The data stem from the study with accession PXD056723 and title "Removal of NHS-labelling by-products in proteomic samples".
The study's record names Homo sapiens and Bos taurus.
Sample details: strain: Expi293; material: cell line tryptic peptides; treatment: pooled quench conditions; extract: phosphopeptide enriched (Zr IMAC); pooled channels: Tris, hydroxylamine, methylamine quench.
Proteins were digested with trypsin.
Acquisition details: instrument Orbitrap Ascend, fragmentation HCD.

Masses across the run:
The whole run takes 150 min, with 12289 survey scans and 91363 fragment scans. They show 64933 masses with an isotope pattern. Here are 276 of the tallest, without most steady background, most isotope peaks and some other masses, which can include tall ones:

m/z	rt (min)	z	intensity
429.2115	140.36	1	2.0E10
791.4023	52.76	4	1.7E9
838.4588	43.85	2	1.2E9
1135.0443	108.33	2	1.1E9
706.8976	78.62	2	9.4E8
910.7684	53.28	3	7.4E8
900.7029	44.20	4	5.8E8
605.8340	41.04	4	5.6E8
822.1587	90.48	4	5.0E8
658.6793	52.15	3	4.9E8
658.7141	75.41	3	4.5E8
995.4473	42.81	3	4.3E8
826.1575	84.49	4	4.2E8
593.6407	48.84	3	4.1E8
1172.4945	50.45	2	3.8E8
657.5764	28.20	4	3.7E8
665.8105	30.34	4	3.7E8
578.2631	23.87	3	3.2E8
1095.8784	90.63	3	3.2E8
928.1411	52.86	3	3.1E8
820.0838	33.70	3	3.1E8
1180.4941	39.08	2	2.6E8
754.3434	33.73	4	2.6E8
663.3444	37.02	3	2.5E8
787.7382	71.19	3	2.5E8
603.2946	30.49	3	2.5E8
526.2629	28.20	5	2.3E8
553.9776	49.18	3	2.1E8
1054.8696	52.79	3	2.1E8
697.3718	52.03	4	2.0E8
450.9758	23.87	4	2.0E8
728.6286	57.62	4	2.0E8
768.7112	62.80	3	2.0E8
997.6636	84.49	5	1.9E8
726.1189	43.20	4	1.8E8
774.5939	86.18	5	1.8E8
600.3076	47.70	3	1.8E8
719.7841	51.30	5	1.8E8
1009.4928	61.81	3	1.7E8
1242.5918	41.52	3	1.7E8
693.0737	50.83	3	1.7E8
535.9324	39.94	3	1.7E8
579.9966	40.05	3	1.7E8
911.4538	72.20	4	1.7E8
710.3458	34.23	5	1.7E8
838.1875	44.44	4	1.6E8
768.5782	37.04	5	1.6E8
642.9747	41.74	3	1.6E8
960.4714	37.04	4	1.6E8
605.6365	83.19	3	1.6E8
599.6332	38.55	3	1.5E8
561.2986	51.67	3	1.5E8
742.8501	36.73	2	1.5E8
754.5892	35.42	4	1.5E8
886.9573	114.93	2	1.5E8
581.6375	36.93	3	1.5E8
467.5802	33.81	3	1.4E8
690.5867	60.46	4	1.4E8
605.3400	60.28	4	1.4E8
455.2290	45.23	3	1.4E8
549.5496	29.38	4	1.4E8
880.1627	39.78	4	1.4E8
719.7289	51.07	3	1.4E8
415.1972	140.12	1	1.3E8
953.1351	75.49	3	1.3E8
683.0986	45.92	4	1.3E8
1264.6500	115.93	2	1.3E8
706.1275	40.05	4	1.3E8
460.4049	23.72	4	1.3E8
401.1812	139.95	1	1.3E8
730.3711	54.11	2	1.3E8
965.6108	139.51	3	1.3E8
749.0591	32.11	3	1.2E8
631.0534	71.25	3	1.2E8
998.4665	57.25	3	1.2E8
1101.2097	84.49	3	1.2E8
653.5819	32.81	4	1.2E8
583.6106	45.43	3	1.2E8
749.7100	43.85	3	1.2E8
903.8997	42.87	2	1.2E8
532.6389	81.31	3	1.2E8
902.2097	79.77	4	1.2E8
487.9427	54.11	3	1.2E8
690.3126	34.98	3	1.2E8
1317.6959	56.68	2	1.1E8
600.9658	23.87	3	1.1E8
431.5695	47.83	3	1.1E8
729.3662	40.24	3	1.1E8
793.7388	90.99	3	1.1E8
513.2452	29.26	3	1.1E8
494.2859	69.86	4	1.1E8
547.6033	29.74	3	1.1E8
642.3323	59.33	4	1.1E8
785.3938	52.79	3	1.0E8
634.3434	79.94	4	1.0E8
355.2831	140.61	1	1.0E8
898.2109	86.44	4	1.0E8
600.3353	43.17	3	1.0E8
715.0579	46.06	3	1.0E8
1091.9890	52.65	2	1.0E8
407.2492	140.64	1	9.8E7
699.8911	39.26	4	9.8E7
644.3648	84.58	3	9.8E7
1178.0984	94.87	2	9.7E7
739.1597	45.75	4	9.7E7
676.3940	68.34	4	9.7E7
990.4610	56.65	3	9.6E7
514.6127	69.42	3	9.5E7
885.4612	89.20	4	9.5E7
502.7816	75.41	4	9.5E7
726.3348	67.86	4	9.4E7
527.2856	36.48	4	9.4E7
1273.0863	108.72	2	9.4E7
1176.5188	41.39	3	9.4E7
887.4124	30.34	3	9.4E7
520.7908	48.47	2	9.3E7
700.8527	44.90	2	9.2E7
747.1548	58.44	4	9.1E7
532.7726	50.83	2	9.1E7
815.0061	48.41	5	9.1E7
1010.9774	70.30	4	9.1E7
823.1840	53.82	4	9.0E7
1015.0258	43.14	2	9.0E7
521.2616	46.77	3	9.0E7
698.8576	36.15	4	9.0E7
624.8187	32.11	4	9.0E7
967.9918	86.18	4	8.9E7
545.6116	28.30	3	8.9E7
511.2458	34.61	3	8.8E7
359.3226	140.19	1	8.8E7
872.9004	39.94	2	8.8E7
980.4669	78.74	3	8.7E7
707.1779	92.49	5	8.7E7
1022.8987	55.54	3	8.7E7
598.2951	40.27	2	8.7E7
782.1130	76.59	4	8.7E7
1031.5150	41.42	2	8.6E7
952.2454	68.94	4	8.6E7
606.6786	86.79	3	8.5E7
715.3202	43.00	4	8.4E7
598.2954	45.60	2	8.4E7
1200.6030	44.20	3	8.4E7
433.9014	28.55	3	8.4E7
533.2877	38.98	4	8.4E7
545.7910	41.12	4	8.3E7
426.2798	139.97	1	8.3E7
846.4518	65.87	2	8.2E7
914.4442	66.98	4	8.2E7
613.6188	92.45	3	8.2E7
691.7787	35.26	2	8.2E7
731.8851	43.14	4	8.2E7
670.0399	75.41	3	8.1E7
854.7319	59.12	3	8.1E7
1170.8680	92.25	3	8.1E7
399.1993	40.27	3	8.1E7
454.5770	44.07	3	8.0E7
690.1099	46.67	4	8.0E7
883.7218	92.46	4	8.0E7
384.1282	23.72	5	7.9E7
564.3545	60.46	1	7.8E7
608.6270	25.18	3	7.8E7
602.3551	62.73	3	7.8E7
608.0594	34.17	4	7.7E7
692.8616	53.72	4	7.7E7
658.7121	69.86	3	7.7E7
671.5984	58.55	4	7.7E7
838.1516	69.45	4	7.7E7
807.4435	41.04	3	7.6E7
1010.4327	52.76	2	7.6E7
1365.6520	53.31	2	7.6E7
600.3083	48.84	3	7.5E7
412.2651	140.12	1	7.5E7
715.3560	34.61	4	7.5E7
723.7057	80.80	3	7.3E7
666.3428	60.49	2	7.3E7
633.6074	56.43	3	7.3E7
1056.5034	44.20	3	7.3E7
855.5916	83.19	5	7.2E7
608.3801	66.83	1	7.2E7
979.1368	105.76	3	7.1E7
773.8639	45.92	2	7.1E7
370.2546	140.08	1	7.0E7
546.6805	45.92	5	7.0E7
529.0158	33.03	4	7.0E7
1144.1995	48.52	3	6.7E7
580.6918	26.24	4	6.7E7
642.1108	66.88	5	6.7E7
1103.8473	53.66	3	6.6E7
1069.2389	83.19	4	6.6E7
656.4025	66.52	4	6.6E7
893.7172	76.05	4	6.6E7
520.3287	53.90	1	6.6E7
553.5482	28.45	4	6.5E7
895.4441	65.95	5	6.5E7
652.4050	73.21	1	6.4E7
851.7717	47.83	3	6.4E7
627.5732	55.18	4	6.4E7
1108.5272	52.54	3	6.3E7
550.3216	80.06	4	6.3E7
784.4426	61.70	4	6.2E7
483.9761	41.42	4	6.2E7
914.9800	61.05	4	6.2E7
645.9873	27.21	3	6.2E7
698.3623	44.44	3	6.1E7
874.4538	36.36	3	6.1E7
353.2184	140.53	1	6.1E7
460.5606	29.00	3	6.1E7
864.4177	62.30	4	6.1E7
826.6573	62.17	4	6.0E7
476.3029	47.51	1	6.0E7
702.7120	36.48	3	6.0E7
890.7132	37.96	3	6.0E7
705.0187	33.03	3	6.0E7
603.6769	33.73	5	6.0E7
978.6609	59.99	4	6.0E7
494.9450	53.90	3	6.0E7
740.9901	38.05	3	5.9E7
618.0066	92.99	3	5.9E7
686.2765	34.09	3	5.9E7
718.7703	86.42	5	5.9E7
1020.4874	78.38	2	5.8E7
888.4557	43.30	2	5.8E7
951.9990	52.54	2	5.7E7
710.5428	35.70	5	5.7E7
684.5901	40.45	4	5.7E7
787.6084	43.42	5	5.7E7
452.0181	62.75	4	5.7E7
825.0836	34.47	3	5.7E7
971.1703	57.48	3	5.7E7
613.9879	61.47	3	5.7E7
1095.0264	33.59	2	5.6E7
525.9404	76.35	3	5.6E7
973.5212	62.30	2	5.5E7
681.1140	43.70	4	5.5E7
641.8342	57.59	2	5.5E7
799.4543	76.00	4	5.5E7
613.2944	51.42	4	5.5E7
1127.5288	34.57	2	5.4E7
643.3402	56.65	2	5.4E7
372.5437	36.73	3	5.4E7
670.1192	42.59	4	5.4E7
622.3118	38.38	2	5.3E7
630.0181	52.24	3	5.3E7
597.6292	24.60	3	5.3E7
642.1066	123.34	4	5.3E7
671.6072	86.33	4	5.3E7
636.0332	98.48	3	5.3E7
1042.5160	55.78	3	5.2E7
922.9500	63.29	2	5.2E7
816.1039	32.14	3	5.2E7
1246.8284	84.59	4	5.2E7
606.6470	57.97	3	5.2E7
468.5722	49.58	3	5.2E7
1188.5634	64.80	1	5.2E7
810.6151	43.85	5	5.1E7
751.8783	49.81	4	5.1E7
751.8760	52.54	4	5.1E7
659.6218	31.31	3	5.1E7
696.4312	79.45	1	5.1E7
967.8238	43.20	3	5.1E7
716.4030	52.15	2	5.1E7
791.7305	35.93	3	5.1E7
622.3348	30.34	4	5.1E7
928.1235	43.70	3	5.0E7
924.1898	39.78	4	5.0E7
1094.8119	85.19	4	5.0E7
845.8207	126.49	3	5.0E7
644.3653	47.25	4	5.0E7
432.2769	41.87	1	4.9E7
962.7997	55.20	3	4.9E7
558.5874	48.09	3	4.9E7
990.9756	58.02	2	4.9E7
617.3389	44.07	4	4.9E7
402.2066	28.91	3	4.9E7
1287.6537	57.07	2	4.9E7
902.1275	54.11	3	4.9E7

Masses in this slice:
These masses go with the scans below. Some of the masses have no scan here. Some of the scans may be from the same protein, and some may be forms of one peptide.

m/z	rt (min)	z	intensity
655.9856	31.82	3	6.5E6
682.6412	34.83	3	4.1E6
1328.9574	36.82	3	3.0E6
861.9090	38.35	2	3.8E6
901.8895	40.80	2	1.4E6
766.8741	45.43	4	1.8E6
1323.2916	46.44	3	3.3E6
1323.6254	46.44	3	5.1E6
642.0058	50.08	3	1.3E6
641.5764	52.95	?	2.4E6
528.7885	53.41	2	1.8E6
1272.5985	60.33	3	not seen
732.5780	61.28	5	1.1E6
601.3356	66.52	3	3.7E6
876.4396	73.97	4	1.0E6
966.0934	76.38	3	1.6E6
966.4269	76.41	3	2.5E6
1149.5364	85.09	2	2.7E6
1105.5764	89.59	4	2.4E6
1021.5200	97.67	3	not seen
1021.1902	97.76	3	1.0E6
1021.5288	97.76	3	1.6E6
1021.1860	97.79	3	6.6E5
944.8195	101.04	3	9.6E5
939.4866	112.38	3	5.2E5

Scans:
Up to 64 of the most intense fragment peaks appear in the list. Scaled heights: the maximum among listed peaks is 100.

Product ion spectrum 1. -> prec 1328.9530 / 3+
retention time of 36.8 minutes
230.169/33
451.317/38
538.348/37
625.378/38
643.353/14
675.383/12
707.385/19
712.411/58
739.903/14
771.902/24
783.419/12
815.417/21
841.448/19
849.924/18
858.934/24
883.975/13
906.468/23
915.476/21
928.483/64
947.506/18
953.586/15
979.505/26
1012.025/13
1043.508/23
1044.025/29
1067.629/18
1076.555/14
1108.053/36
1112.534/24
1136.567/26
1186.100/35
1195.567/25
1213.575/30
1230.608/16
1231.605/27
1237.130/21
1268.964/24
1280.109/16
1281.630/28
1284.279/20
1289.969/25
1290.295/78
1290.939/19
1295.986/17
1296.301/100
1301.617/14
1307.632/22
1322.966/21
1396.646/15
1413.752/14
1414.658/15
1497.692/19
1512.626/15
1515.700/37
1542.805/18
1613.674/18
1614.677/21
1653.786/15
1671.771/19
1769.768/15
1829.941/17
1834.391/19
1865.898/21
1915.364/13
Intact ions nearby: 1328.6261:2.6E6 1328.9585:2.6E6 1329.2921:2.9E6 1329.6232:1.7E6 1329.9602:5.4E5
Ions assigned: 451.317 (y1); 538.348 (y2); 625.378 (y3); 712.411 (y4); 841.448 (y5); 928.483 (y6); 1043.508 (y7); 1512.626 (y11); 1613.674 (y12); 1769.768 (y14); 953.586 (b3); 1067.629 (b4); 643.353 (b6++); 1413.752 (b7); 707.385 (b7++); 1542.805 (b8); 771.902 (b8++); 815.417 (b9++); 858.934 (b10++); 1829.941 (b11); 915.476 (b11++); 979.505 (b12++); 1044.025 (b13++); 1108.053 (b14++); 1136.567 (b15++); 1186.100 (b16++); 1112.534 (y8-H3PO4); 1213.575 (y9-H3PO4); 1414.658 (y11-H3PO4); 1515.700 (y12-H3PO4); 849.924 (b10-H2O++); 906.468 (b11-H2O++); 1614.677 (y12 isotope)
First choice: [+304.2071]-SK[+304.2071]ENM[+15.9949]AQESSIQEQGVTSNTS[+79.9663]DSESSSK[+304.2071] isolated at M+1 (very likely, 95%)

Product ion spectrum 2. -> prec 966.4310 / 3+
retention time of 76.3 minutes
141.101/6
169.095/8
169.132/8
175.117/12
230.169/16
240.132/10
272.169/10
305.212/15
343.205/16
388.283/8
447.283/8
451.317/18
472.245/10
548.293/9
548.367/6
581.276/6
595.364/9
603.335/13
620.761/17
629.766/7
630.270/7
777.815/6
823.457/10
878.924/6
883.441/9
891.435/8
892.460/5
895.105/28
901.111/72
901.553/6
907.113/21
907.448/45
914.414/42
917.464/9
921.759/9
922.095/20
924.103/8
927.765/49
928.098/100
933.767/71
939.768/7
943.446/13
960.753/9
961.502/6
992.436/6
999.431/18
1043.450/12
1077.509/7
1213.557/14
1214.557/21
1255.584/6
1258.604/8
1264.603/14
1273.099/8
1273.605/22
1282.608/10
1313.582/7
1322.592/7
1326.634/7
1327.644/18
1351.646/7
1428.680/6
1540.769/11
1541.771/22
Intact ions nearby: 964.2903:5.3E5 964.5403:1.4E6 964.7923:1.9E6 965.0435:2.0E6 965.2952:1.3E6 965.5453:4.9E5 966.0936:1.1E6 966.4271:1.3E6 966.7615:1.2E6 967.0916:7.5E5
Ions assigned: 175.117 (y1); 272.169 (y2); 343.205 (y3); 472.245 (y4); 914.414 (y8); 1043.450 (y9); 1213.557 (y11); 1326.634 (y12); 1540.769 (y14); 548.293 (b3-H3PO4); 629.766 (b10-H3PO4++); 305.212 (cleaved tag); 630.270 (b10-H3PO4++ isotope); 1214.557 (y11 isotope); 1327.644 (y12 isotope); 1541.771 (y14 isotope)
First choice: [+304.2071]-SSS[+79.9663]TRS[+79.9663]GGGDLTLGLEPSEEEAPR isolated at M+1 (long shot, 20%); [+304.2071]-S[+79.9663]SSTRS[+79.9663]GGGDLTLGLEPSEEEAPR isolated at M+1 (long shot, 15%); [+304.2071]-SS[+79.9663]STRS[+79.9663]GGGDLTLGLEPSEEEAPR isolated at M+1 (long shot, 15%); [+304.2071]-SSS[+79.9663]T[+79.9663]RSGGGDLTLGLEPSEEEAPR isolated at M+1 (long shot, 10%); other (toss-up, 40%)
The fragments leave the site open.

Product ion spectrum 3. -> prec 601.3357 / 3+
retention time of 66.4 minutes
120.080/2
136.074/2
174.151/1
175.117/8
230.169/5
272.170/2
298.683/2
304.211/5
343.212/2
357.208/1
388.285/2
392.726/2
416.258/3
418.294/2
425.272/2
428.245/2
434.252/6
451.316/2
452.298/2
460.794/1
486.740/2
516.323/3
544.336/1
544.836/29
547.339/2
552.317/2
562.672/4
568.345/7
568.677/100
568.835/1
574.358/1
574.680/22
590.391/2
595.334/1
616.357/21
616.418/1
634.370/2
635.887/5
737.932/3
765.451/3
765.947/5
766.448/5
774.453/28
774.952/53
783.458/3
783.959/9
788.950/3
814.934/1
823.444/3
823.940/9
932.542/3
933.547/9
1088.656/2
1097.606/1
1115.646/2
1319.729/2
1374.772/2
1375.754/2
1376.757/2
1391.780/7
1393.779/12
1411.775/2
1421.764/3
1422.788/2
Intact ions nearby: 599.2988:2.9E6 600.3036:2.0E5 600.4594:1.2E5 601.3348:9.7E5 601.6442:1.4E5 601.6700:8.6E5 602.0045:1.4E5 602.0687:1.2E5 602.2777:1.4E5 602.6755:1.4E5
Ions assigned: 175.117 (y1); 304.211 (y2++); 425.272 (y4++); 460.794 (y5++); 1088.656 (y7); 544.836 (y7++); 434.252 (b1); 547.339 (b2); 590.391 (y2-NH3); 635.887 (y9-H3PO4++); 616.357 (b3-H3PO4); 1097.606 (b8-H3PO4); 765.451 (b9-H3PO4++); 568.677 (parent-H3PO4+++); 595.334 (parent-H2O+++); 765.947 (b9-H3PO4++ isotope); 766.448 (b9-H3PO4++ 2nd isotope)
First choice: [+304.2071]-ELS[+79.9663]PAALEK[+304.2071]R (near certain, 99%)

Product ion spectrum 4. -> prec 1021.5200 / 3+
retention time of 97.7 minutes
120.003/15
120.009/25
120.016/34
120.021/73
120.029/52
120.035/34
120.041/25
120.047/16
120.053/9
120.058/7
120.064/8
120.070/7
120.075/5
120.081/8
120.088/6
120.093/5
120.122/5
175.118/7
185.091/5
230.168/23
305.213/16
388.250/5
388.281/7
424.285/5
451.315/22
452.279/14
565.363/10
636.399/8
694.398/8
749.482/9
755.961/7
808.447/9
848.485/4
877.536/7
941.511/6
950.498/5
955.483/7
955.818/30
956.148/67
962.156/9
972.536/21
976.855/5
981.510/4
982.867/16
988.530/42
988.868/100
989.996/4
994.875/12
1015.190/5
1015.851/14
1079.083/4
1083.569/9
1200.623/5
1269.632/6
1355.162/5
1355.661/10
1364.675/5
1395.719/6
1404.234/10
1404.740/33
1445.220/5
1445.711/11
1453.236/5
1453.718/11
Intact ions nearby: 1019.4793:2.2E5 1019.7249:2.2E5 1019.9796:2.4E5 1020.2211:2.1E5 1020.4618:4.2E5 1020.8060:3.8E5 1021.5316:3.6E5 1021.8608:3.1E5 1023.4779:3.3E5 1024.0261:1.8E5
Ions assigned: 451.315 (y1); 694.398 (y3); 808.447 (y4); 1083.569 (y6); 1269.632 (y8); 452.279 (b1); 565.363 (b2); 636.399 (b3); 749.482 (b4); 877.536 (b5); 755.961 (b8++); 989.996 (b12++); 424.285 (a1); 988.530 (parent-H3PO4+++); 1015.190 (parent-H2O+++); 120.081 (immonium F); 305.213 (cleaved tag); 988.868 (parent-H3PO4+++ isotope)
First choice: [+304.2071]-FLALQSK[+304.2071]NS[+79.9663]DADFQNNEK[+304.2071] isolated at M+1 (toss-up, 50%); [+304.2071]-FLALQSK[+304.2071]N[+0.9840]S[+79.9663]DADFQNNEK[+304.2071] (long shot, 30%); [+304.2071]-FLALQS[+79.9663]K[+304.2071]NSDADFQNNEK[+304.2071] isolated at M+1 (long shot, 15%)

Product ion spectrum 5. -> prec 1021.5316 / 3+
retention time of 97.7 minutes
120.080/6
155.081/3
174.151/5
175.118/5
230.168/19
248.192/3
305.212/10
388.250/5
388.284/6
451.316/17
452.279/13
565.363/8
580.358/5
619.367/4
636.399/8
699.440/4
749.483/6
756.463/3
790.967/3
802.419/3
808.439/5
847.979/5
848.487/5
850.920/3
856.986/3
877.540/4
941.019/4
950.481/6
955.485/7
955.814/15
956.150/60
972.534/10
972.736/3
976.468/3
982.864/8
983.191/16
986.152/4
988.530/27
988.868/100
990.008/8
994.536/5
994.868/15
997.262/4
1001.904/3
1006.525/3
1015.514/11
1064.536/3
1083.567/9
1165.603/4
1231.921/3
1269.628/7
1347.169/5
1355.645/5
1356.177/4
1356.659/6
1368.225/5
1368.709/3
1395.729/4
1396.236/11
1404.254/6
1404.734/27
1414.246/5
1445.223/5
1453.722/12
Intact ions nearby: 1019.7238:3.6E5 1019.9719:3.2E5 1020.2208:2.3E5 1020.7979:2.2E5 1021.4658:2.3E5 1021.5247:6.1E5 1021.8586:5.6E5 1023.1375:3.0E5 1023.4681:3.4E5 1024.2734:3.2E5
Ions assigned: 451.316 (y1); 580.358 (y2); 808.439 (y4); 1083.567 (y6); 1269.628 (y8); 452.279 (b1); 565.363 (b2); 636.399 (b3); 749.483 (b4); 877.540 (b5); 990.008 (b12++); 847.979 (b10-H3PO4++); 941.019 (b12-H3PO4++); 988.530 (parent-H3PO4+++); 1015.514 (parent-NH3+++); 120.080 (immonium F); 305.212 (cleaved tag); 848.487 (b10-H3PO4++ isotope); 988.868 (parent-H3PO4+++ isotope)
First choice: [+304.2071]-FLALQS[+79.9663]K[+304.2071]NSDADFQNNEK[+304.2071] isolated at M+1 (toss-up, 50%); [+304.2071]-FLALQSK[+304.2071]NS[+79.9663]DADFQNNEK[+304.2071] isolated at M+1 (toss-up, 45%)
The fragments leave the site open.

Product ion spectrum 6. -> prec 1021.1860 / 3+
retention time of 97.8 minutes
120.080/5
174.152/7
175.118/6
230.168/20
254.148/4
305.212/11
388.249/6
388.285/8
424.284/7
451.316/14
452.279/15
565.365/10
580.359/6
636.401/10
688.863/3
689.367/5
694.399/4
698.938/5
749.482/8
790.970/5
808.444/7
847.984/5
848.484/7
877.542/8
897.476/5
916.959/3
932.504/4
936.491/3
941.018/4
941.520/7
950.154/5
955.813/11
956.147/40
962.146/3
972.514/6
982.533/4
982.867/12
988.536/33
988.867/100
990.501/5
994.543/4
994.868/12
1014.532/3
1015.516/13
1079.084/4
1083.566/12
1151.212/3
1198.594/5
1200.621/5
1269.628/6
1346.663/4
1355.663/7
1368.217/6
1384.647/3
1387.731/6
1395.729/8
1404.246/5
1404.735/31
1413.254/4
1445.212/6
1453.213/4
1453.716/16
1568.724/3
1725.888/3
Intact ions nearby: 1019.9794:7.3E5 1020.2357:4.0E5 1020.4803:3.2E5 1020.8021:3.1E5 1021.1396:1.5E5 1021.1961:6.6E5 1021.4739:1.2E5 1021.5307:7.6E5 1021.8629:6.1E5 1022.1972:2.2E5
Ions assigned: 451.316 (y1); 580.359 (y2); 694.399 (y3); 808.444 (y4); 936.491 (y5); 1083.566 (y6); 1198.594 (y7); 1269.628 (y8); 1384.647 (y9); 452.279 (b1); 565.365 (b2); 636.401 (b3); 749.482 (b4); 877.542 (b5); 698.938 (b7++); 847.984 (b10-H3PO4++); 941.018 (b12-H3PO4++); 424.284 (a1); 988.536 (parent-H3PO4+++); 1015.516 (parent-NH3+++); 120.080 (immonium F); 305.212 (cleaved tag); 848.484 (b10-H3PO4++ isotope); 941.520 (b12-H3PO4++ isotope); 988.867 (parent-H3PO4+++ isotope)
First choice: [+304.2071]-FLALQSK[+304.2071]NS[+79.9663]DADFQNNEK[+304.2071] (very likely, 90%); [+304.2071]-FLALQS[+79.9663]K[+304.2071]NSDADFQNNEK[+304.2071] (long shot, 10%)
The fragments leave the site open.

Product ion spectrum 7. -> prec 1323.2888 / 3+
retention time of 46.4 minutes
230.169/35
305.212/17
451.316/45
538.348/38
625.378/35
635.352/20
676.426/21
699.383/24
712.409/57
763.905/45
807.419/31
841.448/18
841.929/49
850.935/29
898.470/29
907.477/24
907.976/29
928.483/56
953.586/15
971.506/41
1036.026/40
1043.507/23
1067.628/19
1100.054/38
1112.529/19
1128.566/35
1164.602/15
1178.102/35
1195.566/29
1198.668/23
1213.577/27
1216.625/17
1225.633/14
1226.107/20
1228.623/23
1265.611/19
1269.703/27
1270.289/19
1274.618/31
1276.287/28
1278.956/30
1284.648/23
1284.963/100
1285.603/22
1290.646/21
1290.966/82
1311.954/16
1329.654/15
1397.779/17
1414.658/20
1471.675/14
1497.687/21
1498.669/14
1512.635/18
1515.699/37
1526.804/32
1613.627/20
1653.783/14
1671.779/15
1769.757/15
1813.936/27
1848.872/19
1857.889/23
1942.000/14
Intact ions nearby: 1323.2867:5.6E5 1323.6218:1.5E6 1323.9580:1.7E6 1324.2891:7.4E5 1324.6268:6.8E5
Ions assigned: 451.316 (y1); 538.348 (y2); 625.378 (y3); 712.409 (y4); 841.448 (y5); 928.483 (y6); 1043.507 (y7); 1512.635 (y11); 1769.757 (y14); 953.586 (b3); 1067.628 (b4); 1198.668 (b5); 1269.703 (b6); 635.352 (b6++); 699.383 (b7++); 1526.804 (b8); 763.905 (b8++); 807.419 (b9++); 850.935 (b10++); 1813.936 (b11); 907.477 (b11++); 1942.000 (b12); 971.506 (b12++); 1036.026 (b13++); 1100.054 (b14++); 1128.566 (b15++); 1178.102 (b16++); 1228.623 (b17++); 1112.529 (y8-H3PO4); 1213.577 (y9-H3PO4); 1414.658 (y11-H3PO4); 1515.699 (y12-H3PO4); 1671.779 (y14-H3PO4); 841.929 (b10-H2O++); 898.470 (b11-H2O++); 305.212 (cleaved tag); 907.976 (b11++ isotope)
First choice: [+304.2071]-SK[+304.2071]ENMAQESSIQEQGVTSNTS[+79.9663]DSESSSK[+304.2071] (very likely, 95%)

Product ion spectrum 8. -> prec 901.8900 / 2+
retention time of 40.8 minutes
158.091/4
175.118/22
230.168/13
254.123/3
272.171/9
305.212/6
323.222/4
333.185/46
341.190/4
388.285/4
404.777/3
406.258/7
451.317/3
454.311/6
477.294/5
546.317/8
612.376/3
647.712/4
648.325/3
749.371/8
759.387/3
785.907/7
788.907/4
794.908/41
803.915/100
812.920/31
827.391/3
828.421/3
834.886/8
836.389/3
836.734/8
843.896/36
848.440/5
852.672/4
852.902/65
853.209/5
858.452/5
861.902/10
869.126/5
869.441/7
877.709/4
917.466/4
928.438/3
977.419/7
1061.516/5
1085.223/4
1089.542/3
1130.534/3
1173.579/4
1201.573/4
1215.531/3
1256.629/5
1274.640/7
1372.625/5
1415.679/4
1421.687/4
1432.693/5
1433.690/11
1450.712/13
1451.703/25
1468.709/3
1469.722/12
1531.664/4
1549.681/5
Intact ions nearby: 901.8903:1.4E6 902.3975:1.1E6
Ions assigned: 175.118 (y1); 333.185 (y3); 648.325 (y6); 749.371 (y7); 848.440 (y8); 406.258 (b1); 477.294 (b2); 158.091 (y1-NH3); 917.466 (y9-H3PO4); 1061.516 (y11-H3PO4); 546.317 (b3-H3PO4); 1372.625 (b11-H3PO4); 852.902 (parent-H3PO4++); 305.212 (cleaved tag)
First choice: [+304.2071]-TAS[+79.9663]GSS[+79.9663]VTSLDGTR (likely, 75%); [+304.2071]-TAS[+79.9663]GS[+79.9663]SVTSLDGTR (long shot, 25%)
The fragments leave the site open.

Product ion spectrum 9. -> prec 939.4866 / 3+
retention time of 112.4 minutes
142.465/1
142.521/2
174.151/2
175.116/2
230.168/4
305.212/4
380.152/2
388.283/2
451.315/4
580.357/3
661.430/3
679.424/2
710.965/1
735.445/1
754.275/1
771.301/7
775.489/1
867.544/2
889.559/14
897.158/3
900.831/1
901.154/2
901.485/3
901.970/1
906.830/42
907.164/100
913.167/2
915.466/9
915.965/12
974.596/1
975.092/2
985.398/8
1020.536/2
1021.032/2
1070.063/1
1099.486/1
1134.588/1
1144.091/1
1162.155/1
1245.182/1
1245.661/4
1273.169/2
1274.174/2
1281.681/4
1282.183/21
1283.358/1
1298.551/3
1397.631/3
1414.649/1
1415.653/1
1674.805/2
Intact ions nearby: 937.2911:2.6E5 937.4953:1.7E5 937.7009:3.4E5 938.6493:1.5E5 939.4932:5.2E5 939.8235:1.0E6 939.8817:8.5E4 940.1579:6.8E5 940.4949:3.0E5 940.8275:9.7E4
Ions assigned: 451.315 (y1); 580.357 (y2); 679.424 (y3); 889.559 (y5); 661.430 (y6++); 710.965 (y7++); 775.489 (y8++); 867.544 (y10++); 974.596 (y12++); 771.301 (b6-H3PO4); 985.398 (b8-H3PO4); 1298.551 (b11-H3PO4); 1397.631 (b12-H3PO4); 915.466 (b13-H3PO4++); 1020.536 (b15-H3PO4++); 1070.063 (b16-H3PO4++); 1134.588 (b17-H3PO4++); 906.830 (parent-H3PO4+++); 305.212 (cleaved tag); 907.164 (parent-H3PO4+++ isotope); 915.965 (b13-H3PO4++ isotope); 975.092 (y12++ isotope); 1021.032 (b15-H3PO4++ isotope)
First choice: [+42.0106]-S[+79.9663]REMQDVDLAEVK[+304.2071]PLVEK[+304.2071] (near certain, 99%)

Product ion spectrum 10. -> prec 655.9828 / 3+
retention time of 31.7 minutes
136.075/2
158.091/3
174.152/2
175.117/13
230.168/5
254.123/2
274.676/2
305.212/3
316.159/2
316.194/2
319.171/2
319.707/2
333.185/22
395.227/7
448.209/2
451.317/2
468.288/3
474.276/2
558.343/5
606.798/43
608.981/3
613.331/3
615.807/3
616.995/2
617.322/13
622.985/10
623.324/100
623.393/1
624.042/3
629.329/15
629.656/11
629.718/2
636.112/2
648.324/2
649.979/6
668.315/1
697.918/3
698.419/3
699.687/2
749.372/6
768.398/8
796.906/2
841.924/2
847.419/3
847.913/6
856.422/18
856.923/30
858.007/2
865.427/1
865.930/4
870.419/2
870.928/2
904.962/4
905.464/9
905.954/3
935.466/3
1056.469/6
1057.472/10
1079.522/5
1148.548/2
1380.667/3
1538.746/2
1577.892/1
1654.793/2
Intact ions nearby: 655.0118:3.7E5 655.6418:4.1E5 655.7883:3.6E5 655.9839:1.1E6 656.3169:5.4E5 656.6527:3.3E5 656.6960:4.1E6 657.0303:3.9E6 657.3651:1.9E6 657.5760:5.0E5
Ions assigned: 175.117 (y1); 333.185 (y3); 448.209 (y4); 648.324 (y6); 749.372 (y7); 935.466 (y9); 1079.522 (y11); 274.676 (b2++); 158.091 (y1-NH3); 316.159 (y3-NH3); 1148.548 (y12-H3PO4); 316.194 (b3-H2O++); 395.227 (b5-H3PO4++); 768.398 (b13-H3PO4++); 796.906 (b14-H3PO4++); 623.324 (parent-H3PO4+++); 649.979 (parent-H2O+++); 305.212 (cleaved tag)
First choice: [+304.2071]-SRTAS[+79.9663]GSSVTSLDGTR (toss-up, 55%); [+304.2071]-SRT[+79.9663]ASGSSVTSLDGTR (long shot, 30%); [+304.2071]-S[+79.9663]RTASGSSVTSLDGTR (long shot, 15%)
The fragments leave the site open.

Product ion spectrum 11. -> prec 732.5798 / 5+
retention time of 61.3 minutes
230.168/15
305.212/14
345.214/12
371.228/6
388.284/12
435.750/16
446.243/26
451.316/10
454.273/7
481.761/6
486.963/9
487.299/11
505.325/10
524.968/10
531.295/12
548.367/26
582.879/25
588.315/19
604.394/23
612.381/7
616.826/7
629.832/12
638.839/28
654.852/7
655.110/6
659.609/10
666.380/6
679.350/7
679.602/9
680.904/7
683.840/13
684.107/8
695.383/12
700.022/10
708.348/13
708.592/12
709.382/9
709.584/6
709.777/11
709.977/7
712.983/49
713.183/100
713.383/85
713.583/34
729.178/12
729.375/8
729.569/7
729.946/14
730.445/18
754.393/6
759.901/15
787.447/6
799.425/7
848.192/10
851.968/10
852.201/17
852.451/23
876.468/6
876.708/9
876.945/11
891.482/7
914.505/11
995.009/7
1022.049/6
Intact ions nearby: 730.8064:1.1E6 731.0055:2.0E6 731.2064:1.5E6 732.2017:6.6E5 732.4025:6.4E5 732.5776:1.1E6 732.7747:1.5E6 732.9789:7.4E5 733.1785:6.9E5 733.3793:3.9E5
Ions assigned: 451.316 (y1); 548.367 (y2); 612.381 (y5++); 680.904 (y6++); 454.273 (y6+++); 524.968 (y8+++); 345.214 (b3++); 891.482 (b5); 446.243 (b5++); 481.761 (b6++); 531.295 (b7++); 588.315 (b8++); 638.839 (b9++); 695.383 (b10++); 759.901 (b11++); 914.505 (y11-H3PO4++); 1022.049 (y13-H3PO4++); 629.832 (b9-H2O++); 995.009 (b16-H3PO4++); 712.983 (parent-H3PO4^5); 729.178 (parent-NH3^5); 305.212 (cleaved tag); 713.183 (parent-H3PO4^5 isotope); 713.383 (parent-H3PO4^5 2nd isotope); 713.583 (parent-H3PO4^5 3rd isotope); 729.375 (parent-NH3^5 isotope); 729.569 (parent-NH3^5 2nd isotope)
First choice: [+304.2071]-RLDSDAVNTIESQSVS[+79.9663]PDHNK[+304.2071]EPK[+304.2071] (likely, 65%); [+304.2071]-RLDSDAVNTIESQS[+79.9663]VSPDHNK[+304.2071]EPK[+304.2071] (long shot, 25%)
The fragments leave the site open.

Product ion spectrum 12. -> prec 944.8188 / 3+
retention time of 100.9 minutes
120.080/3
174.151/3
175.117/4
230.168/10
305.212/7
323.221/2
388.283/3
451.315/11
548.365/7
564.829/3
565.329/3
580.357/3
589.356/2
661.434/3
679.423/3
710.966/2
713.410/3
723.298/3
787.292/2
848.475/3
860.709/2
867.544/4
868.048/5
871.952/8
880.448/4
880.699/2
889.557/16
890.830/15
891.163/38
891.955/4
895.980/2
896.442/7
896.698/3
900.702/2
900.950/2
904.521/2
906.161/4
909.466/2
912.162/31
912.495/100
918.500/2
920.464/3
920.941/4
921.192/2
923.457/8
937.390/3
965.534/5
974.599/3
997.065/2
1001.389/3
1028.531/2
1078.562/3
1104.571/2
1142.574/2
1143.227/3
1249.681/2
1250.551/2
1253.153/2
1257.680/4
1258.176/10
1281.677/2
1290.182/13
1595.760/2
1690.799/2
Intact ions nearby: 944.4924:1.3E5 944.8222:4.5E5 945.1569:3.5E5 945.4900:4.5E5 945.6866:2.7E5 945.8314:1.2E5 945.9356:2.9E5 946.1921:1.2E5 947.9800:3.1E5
Against scan 9, this peptide measures about 16.00 Da heavier. Recurring here: that scan's y1, y2, y3, y5, y6++, y7++, y10++ and y12++.
Ions assigned: 451.315 (y1); 580.357 (y2); 679.423 (y3); 889.557 (y5); 661.434 (y6++); 710.966 (y7++); 867.544 (y10++); 974.599 (y12++); 787.292 (b6-H3PO4); 1001.389 (b8-H3PO4); 923.457 (b13-H3PO4++); 1028.531 (b15-H3PO4++); 1142.574 (b17-H3PO4++); 912.162 (parent-H3PO4+++); 305.212 (cleaved tag); 868.048 (y10++ isotope)
First choice: [+42.0106]-S[+79.9663]REM[+15.9949]QDVDLAEVK[+304.2071]PLVEK[+304.2071] (very likely, 90%)

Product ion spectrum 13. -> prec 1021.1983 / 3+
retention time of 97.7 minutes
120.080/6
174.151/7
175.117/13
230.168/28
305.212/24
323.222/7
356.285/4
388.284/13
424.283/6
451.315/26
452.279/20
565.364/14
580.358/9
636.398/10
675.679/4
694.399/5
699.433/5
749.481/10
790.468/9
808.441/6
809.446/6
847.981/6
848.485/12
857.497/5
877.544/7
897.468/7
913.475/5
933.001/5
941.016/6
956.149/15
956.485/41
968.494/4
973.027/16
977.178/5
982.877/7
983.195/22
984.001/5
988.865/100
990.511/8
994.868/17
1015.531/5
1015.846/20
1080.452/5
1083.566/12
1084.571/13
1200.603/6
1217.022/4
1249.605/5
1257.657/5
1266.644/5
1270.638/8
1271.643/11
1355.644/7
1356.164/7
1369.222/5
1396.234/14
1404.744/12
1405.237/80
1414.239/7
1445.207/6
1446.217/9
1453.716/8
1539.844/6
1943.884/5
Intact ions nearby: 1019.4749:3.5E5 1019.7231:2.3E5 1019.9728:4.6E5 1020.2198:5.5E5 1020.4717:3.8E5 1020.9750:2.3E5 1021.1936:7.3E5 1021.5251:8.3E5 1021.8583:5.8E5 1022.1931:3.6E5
Same precursor as scan 6 and at about the same time. A modification may sit on another residue here, which would move the fragments between the two sites. Shared peaks include that scan's b3, b4, b5, y1, y2, y3, y4 and y6.
Ions assigned: 451.315 (y1); 580.358 (y2); 694.399 (y3); 808.441 (y4); 1083.566 (y6); 452.279 (b1); 565.364 (b2); 636.398 (b3); 749.481 (b4); 877.544 (b5); 790.468 (b9-H3PO4++); 847.981 (b10-H3PO4++); 941.016 (b12-H3PO4++); 424.283 (a1); 120.080 (immonium F); 305.212 (cleaved tag); 809.446 (y4 isotope); 848.485 (b10-H3PO4++ isotope); 1084.571 (y6 isotope)
First choice: [+304.2071]-FLALQS[+79.9663]K[+304.2071]NSDADFQNNEK[+304.2071] (toss-up, 50%); [+304.2071]-FLALQSK[+304.2071]NS[+79.9663]DADFQNNEK[+304.2071] (toss-up, 45%)
The fragments leave the site open.

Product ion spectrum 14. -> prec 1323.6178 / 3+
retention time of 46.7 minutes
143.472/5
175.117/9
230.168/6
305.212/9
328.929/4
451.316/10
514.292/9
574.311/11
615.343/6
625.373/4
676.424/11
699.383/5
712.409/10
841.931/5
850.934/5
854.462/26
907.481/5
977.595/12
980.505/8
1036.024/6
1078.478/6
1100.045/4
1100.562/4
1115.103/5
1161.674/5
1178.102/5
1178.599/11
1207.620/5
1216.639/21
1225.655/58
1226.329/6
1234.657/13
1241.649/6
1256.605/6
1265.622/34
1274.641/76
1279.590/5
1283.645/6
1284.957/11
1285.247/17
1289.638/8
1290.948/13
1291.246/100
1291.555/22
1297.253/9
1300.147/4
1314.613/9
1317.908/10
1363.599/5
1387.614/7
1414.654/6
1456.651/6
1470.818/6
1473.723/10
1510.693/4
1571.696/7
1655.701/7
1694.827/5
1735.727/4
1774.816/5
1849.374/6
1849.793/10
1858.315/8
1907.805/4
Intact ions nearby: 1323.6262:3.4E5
Ions assigned: 451.316 (y1); 625.373 (y3); 712.409 (y4); 699.383 (b7++); 850.934 (b10++); 907.481 (b11++); 1036.024 (b13++); 1100.045 (b14++); 1178.102 (b16++); 1414.654 (y11-H3PO4); 841.931 (b10-H2O++); 305.212 (cleaved tag); 1178.599 (b16++ isotope)
First choice: [+304.2071]-SK[+304.2071]ENMAQESSIQEQGVTSNTS[+79.9663]DSESSSK[+304.2071] isolated at M+1 (long shot, 30%); [+304.2071]-SK[+304.2071]ENMAQESSIQEQGVTSNTSDS[+79.9663]ESSSK[+304.2071] isolated at M+1 (long shot, 25%); [+304.2071]-SK[+304.2071]ENMAQESSIQEQGVTS[+79.9663]NTSDSESSSK[+304.2071] isolated at M+1 (long shot, 15%); [+304.2071]-SK[+304.2071]ENMAQESSIQEQGVTSNT[+79.9663]SDSESSSK[+304.2071] isolated at M+1 (long shot, 15%); other (long shot, 15%)
The fragments leave the site open.

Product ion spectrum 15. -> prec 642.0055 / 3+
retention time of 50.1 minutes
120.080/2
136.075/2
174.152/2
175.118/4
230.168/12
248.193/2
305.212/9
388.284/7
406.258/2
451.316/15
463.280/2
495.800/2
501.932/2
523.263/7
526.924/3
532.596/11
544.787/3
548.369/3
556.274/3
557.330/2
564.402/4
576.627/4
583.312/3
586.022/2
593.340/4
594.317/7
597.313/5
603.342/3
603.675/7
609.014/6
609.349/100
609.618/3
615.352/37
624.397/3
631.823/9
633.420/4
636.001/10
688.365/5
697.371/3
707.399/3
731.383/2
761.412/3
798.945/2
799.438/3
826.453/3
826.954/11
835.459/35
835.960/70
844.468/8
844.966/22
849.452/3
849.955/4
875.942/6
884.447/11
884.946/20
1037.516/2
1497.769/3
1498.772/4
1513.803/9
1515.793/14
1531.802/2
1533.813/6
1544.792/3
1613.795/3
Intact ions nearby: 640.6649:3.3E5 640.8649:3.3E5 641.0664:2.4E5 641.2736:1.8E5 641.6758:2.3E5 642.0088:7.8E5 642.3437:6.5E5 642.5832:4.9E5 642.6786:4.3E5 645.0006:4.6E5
Ions assigned: 451.316 (y1); 564.402 (y2); 544.787 (y6++); 406.258 (b1); 463.280 (b2); 594.317 (b3); 707.399 (b4); 1037.516 (b7); 597.313 (b8++); 633.420 (y3-H3PO4); 495.800 (y6-H3PO4++); 631.823 (b9-H3PO4++); 688.365 (b10-H3PO4++); 609.349 (parent-H3PO4+++); 636.001 (parent-H2O+++); 305.212 (cleaved tag)
First choice: [+304.2071]-TGMIESNRS[+79.9663]IK[+304.2071] (near certain, 99%)

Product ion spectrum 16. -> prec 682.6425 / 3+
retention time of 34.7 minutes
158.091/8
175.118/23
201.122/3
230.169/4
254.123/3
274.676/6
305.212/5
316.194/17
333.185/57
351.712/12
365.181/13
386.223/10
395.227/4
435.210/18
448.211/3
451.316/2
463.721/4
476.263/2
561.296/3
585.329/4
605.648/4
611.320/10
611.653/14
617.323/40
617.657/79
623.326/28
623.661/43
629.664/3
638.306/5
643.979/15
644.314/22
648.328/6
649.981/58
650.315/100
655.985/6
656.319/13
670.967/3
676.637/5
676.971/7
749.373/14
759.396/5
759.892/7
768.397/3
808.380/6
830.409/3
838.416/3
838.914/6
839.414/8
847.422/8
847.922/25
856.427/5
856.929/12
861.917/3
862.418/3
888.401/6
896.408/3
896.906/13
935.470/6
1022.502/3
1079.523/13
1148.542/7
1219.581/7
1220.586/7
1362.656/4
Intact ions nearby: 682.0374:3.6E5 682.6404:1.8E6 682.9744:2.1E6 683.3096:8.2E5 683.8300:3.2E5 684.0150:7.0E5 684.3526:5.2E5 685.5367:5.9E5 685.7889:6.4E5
Ions assigned: 175.118 (y1); 333.185 (y3); 448.211 (y4); 561.296 (y5); 648.328 (y6); 749.373 (y7); 935.470 (y9); 1022.502 (y10); 1079.523 (y11); 274.676 (b2++); 365.181 (b3++); 158.091 (y1-NH3); 1148.542 (y12-H3PO4); 1219.581 (y13-H3PO4); 316.194 (b3-H3PO4++); 351.712 (b4-H3PO4++); 435.210 (b5-H3PO4++); 463.721 (b6-H3PO4++); 808.380 (b13-H3PO4++); 649.981 (parent-H3PO4+++); 676.637 (parent-H2O+++); 676.971 (parent-NH3+++); 305.212 (cleaved tag); 650.315 (parent-H3PO4+++ isotope); 1220.586 (y13-H3PO4 isotope)
First choice: [+304.2071]-SRT[+79.9663]AS[+79.9663]GSSVTSLDGTR (likely, 70%); [+304.2071]-S[+79.9663]RTAS[+79.9663]GSSVTSLDGTR (long shot, 30%)
The fragments leave the site open.

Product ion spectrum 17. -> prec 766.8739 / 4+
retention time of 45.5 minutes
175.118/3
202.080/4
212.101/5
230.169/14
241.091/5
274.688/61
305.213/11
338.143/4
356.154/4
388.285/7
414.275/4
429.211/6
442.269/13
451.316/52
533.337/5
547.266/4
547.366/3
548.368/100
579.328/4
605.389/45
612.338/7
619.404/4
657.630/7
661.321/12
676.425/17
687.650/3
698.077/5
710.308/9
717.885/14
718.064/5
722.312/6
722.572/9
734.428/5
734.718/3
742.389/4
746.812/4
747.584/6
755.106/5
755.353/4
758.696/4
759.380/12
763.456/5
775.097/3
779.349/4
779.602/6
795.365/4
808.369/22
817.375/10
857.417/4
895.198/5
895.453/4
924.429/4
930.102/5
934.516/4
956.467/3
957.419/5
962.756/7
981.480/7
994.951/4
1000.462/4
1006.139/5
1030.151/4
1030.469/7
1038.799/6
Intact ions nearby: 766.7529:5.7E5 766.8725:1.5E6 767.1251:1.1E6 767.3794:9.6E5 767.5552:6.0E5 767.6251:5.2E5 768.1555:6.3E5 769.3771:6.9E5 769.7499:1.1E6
Ions assigned: 451.316 (y1); 548.368 (y2); 274.688 (y2++); 605.389 (y3); 676.425 (y4); 763.456 (y5); 934.516 (y7); 710.308 (b10++); 817.375 (b12++); 994.951 (b16++); 1030.469 (b17++); 612.338 (b3-H2O); 956.467 (b7-H3PO4); 547.266 (b8-H3PO4++); 661.321 (b10-H3PO4++); 808.369 (b12-H2O++); 981.480 (b17-H3PO4++); 202.080 (internal NS); 212.101 (internal PN); 356.154 (internal PNSG); 305.213 (cleaved tag)
First choice: [+304.2071]-SHTS[+79.9663]EGAHLDITPNSGAAGNSAGPK[+304.2071] (toss-up, 55%); [+304.2071]-S[+79.9663]HTSEGAHLDITPNSGAAGNSAGPK[+304.2071] (long shot, 25%); [+304.2071]-SHT[+79.9663]SEGAHLDITPNSGAAGNSAGPK[+304.2071] (long shot, 15%)
The fragments leave the site open.

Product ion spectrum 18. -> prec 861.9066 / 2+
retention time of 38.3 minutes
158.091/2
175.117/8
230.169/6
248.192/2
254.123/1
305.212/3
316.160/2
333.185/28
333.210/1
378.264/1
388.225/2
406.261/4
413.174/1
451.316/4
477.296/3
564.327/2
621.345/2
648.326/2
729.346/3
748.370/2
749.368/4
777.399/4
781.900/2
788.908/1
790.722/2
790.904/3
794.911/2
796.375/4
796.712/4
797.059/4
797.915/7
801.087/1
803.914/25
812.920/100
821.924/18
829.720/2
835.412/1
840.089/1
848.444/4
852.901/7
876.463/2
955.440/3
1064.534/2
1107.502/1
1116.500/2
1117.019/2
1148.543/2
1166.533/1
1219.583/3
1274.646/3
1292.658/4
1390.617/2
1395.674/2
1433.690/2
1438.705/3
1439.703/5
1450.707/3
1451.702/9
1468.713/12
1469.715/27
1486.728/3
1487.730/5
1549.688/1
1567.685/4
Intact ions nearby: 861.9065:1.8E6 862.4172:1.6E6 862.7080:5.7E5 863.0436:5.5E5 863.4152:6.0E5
Ions assigned: 175.117 (y1); 333.185 (y3); 648.326 (y6); 749.368 (y7); 848.444 (y8); 406.261 (b1); 477.296 (b2); 564.327 (b3); 621.345 (b4); 1390.617 (b11); 158.091 (y1-NH3); 316.160 (y3-NH3); 1148.543 (y12-H3PO4); 1219.583 (y13-H3PO4); 777.399 (b6-H3PO4); 876.463 (b7-H3PO4); 1064.534 (b9-H3PO4); 1292.658 (b11-H3PO4); 1450.707 (b13-H3PO4); 378.264 (a1); 812.920 (parent-H3PO4++); 852.901 (parent-H2O++); 305.212 (cleaved tag)
First choice: [+304.2071]-TASGS[+79.9663]SVTSLDGTR (toss-up, 60%); [+304.2071]-TASGSS[+79.9663]VTSLDGTR (toss-up, 40%)
The fragments leave the site open.

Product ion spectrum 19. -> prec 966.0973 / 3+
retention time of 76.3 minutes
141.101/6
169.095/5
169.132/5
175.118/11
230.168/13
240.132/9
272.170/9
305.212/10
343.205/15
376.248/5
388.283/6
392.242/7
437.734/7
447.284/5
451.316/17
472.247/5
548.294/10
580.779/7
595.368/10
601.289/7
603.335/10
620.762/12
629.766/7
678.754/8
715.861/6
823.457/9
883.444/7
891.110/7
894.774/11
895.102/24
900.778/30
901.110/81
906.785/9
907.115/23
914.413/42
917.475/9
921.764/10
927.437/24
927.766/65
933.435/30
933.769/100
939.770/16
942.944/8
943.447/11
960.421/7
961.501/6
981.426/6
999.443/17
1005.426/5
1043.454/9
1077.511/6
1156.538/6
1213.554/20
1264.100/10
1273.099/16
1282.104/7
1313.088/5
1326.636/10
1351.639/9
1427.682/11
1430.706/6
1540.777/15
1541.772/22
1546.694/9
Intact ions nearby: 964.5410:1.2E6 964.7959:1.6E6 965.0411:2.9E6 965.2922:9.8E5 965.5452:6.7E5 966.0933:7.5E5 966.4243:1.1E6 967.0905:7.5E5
Ions assigned: 175.118 (y1); 272.170 (y2); 343.205 (y3); 472.247 (y4); 601.289 (y5); 914.413 (y8); 1043.454 (y9); 1156.538 (y10); 1213.554 (y11); 1326.636 (y12); 1427.682 (y13); 1540.777 (y14); 392.242 (b1); 678.754 (b10++); 548.294 (b3-H3PO4); 629.766 (b10-H3PO4++); 942.944 (b16-H3PO4++); 933.435 (parent-H3PO4+++); 960.421 (parent-NH3+++); 305.212 (cleaved tag); 943.447 (b16-H3PO4++ isotope); 1541.772 (y14 isotope)
First choice: [+304.2071]-SSS[+79.9663]TRS[+79.9663]GGGDLTLGLEPSEEEAPR (long shot, 30%); [+304.2071]-SS[+79.9663]STRS[+79.9663]GGGDLTLGLEPSEEEAPR (long shot, 25%); [+304.2071]-SSS[+79.9663]T[+79.9663]RSGGGDLTLGLEPSEEEAPR (long shot, 15%); [+304.2071]-SS[+79.9663]ST[+79.9663]RSGGGDLTLGLEPSEEEAPR (long shot, 10%); other (long shot, 20%)
The fragments leave the site open.

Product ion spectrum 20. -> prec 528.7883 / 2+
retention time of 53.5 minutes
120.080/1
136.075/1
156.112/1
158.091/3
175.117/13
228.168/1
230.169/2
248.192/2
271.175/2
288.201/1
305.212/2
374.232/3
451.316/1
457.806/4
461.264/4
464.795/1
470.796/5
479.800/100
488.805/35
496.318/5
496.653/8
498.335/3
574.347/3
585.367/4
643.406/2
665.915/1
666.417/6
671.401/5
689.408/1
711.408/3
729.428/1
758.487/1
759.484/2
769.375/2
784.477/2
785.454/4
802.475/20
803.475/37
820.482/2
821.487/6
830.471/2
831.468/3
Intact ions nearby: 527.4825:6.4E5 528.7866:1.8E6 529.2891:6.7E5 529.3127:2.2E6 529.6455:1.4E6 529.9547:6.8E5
Ions assigned: no assignments
First choice: not identified

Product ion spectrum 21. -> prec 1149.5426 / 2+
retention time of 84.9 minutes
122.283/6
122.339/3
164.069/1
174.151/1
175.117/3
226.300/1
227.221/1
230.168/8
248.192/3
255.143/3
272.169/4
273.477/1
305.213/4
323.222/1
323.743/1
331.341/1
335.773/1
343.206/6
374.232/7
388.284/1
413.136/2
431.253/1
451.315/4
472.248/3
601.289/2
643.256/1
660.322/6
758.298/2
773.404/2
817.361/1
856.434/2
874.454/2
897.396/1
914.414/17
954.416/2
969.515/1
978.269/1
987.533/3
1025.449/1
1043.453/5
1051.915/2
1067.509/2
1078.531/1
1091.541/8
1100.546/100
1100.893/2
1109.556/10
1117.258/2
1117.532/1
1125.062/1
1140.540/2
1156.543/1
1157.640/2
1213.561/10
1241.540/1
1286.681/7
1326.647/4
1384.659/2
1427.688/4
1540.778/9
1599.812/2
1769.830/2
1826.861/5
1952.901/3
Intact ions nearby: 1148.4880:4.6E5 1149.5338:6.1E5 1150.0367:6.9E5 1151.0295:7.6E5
Ions assigned: 175.117 (y1); 272.169 (y2); 343.206 (y3); 472.248 (y4); 601.289 (y5); 817.361 (y7); 914.414 (y8); 1043.453 (y9); 1156.543 (y10); 1213.561 (y11); 1326.647 (y12); 1427.688 (y13); 1540.778 (y14); 1769.830 (y17); 1826.861 (y18); 758.298 (b5); 1384.659 (b11); 255.143 (y2-NH3); 897.396 (y8-NH3); 1025.449 (y9-H2O); 431.253 (b2-H3PO4); 660.322 (b5-H3PO4); 773.404 (b6-H3PO4); 874.454 (b7-H3PO4); 954.416 (b7-H2O); 987.533 (b8-H3PO4); 1067.509 (b8-H2O); 1157.640 (b10-H3PO4); 1286.681 (b11-H3PO4); 1599.812 (b14-H3PO4); 1100.546 (parent-H3PO4++); 1140.540 (parent-H2O++); 643.256 (internal PSEEEA); 305.213 (cleaved tag)
First choice: [+304.2071]-S[+79.9663]GGGDLTLGLEPSEEEAPR (near certain, 99%)

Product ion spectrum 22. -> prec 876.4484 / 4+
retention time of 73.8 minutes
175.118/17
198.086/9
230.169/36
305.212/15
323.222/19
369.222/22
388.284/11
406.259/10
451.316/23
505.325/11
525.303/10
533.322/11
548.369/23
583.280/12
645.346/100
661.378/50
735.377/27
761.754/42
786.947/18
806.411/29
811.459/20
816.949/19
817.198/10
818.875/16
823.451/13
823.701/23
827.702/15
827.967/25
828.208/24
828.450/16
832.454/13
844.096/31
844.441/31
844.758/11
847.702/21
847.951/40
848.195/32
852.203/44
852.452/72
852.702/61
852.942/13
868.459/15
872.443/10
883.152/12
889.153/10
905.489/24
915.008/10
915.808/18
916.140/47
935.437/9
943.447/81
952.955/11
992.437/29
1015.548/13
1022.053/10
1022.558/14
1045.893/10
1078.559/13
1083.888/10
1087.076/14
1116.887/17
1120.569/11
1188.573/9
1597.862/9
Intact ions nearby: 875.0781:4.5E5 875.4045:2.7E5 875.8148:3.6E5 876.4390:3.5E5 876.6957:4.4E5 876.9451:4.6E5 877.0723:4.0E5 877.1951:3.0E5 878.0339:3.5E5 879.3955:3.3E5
Ions assigned: 451.316 (y1); 548.369 (y2); 786.947 (y8++); 533.322 (b2); 735.377 (b4); 806.411 (b5); 905.489 (b6); 1120.569 (b8); 1022.053 (y13-H3PO4++); 505.325 (a2); 305.212 (cleaved tag); 1022.558 (y13-H3PO4++ isotope)
First choice: [+304.2071]-LDSDAVNTIESQSVS[+79.9663]PDHNK[+304.2071]EPK[+304.2071] (toss-up, 55%); [+304.2071]-LDSDAVNTIESQS[+79.9663]VSPDHNK[+304.2071]EPK[+304.2071] (long shot, 20%); [+304.2071]-LDSDAVNTIES[+79.9663]QSVSPDHNK[+304.2071]EPK[+304.2071] (long shot, 15%)
The fragments leave the site open.

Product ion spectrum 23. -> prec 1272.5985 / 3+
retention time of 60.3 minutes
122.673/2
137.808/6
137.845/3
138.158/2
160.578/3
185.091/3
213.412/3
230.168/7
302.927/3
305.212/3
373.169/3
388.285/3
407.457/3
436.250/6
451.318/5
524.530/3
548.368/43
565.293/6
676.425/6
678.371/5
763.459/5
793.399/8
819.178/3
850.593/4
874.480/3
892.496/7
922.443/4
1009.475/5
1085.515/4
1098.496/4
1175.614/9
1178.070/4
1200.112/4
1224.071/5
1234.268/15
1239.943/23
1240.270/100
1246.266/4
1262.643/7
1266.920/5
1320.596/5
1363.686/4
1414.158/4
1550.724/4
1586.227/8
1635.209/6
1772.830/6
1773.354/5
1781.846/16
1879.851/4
Ions assigned: 451.318 (y1); 548.368 (y2); 676.425 (y4); 763.459 (y5); 892.496 (y6); 1175.614 (y9); 1262.643 (y10); 1363.686 (y11); 436.250 (b1); 565.293 (b2); 678.371 (b3); 793.399 (b4); 922.443 (b5); 1009.475 (b6); 1098.496 (b14++); 874.480 (y6-H2O); 1320.596 (b10-H3PO4); 1239.943 (parent-H3PO4+++); 1266.920 (parent-NH3+++); 185.091 (internal SP); 305.212 (cleaved tag)
First choice: [+304.2071]-MEIDESNAGS[+79.9663]SK[+304.2071]EEAGETSPADESGAPK[+304.2071] (likely, 70%); [+304.2071]-MEIDESNAGSS[+79.9663]K[+304.2071]EEAGETSPADESGAPK[+304.2071] (long shot, 25%)
The fragments leave the site open.

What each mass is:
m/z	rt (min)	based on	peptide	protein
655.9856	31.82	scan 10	[+304.2071]-SRTAS[+79.9663]GSSVTSLDGTR (site uncertain)	NDRG1
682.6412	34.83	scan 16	[+304.2071]-SRT[+79.9663]AS[+79.9663]GSSVTSLDGTR (site uncertain)	NDRG1
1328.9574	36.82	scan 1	[+304.2071]-SK[+304.2071]ENM[+15.9949]AQESSIQEQGVTSNTS[+79.9663]DSESSSK[+304.2071] isolated at M+1	DLG3 (or a close relative)
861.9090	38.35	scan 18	[+304.2071]-TASGS[+79.9663]SVTSLDGTR (site uncertain)	NDRG1
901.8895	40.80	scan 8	[+304.2071]-TAS[+79.9663]GSS[+79.9663]VTSLDGTR (site uncertain)	NDRG1
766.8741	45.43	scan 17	[+304.2071]-SHTS[+79.9663]EGAHLDITPNSGAAGNSAGPK[+304.2071] (site uncertain)	NDRG1
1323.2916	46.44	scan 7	[+304.2071]-SK[+304.2071]ENMAQESSIQEQGVTSNTS[+79.9663]DSESSSK[+304.2071]	DLG3 (or a close relative)
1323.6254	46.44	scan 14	[+304.2071]-SK[+304.2071]ENMAQESSIQEQGVTSNTS[+79.9663]DSESSSK[+304.2071] isolated at M+1 (site uncertain)	DLG3 (or a close relative)
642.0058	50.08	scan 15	[+304.2071]-TGMIESNRS[+79.9663]IK[+304.2071]	DLG3 (or a close relative)
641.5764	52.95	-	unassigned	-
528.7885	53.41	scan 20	unassigned	-
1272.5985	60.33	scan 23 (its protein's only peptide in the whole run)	[+304.2071]-MEIDESNAGS[+79.9663]SK[+304.2071]EEAGETSPADESGAPK[+304.2071] (site uncertain)	ZHX1 (rests on one peptide)
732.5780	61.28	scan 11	[+304.2071]-RLDSDAVNTIESQSVS[+79.9663]PDHNK[+304.2071]EPK[+304.2071] (site uncertain)	TRIT1
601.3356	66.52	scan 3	[+304.2071]-ELS[+79.9663]PAALEK[+304.2071]R	SURF6
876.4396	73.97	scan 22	[+304.2071]-LDSDAVNTIESQSVS[+79.9663]PDHNK[+304.2071]EPK[+304.2071] (site uncertain)	TRIT1
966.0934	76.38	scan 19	[+304.2071]-SSS[+79.9663]TRS[+79.9663]GGGDLTLGLEPSEEEAPR (only a guess)	ERBB2, if the peptide is right
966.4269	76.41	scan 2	[+304.2071]-SSS[+79.9663]TRS[+79.9663]GGGDLTLGLEPSEEEAPR isolated at M+1 (only a guess)	ERBB2, if the peptide is right
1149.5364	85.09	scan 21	[+304.2071]-S[+79.9663]GGGDLTLGLEPSEEEAPR	ERBB2
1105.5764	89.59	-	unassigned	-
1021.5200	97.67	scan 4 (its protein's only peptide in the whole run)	[+304.2071]-FLALQSK[+304.2071]NS[+79.9663]DADFQNNEK[+304.2071] isolated at M+1 (modification uncertain)	NSMCE2 (rests on one peptide)
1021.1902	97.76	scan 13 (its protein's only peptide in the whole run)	[+304.2071]-FLALQS[+79.9663]K[+304.2071]NSDADFQNNEK[+304.2071] (site uncertain)	NSMCE2 (rests on one peptide)
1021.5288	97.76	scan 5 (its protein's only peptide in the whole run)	[+304.2071]-FLALQS[+79.9663]K[+304.2071]NSDADFQNNEK[+304.2071] isolated at M+1 (site uncertain)	NSMCE2 (rests on one peptide)
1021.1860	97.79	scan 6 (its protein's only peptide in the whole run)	[+304.2071]-FLALQSK[+304.2071]NS[+79.9663]DADFQNNEK[+304.2071] (site uncertain)	NSMCE2 (rests on one peptide)
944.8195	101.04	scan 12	[+42.0106]-S[+79.9663]REM[+15.9949]QDVDLAEVK[+304.2071]PLVEK[+304.2071]	NDRG1
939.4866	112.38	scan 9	[+42.0106]-S[+79.9663]REMQDVDLAEVK[+304.2071]PLVEK[+304.2071]	NDRG1

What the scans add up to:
- Scans 1, 7, 14 and 15: 2 peptides of Isoform 2 of Disks large homolog 3 (DLG3, Q92796-2). These scans cover residues 247-257 and 275-302 of its 512 residues. Each could also come from a close relative.
- Scans 8, 9, 10, 12, 16, 17 and 18: 4 peptides of Protein NDRG1 (NDRG1, Q92597). These scans cover residues 2-19, 326-341 and 364-388 of its 394 residues.
- Scans 11 and 22: 2 peptides of tRNA dimethylallyltransferase (TRIT1, Q9H3H1). These scans cover residues 428-451 of its 467 residues.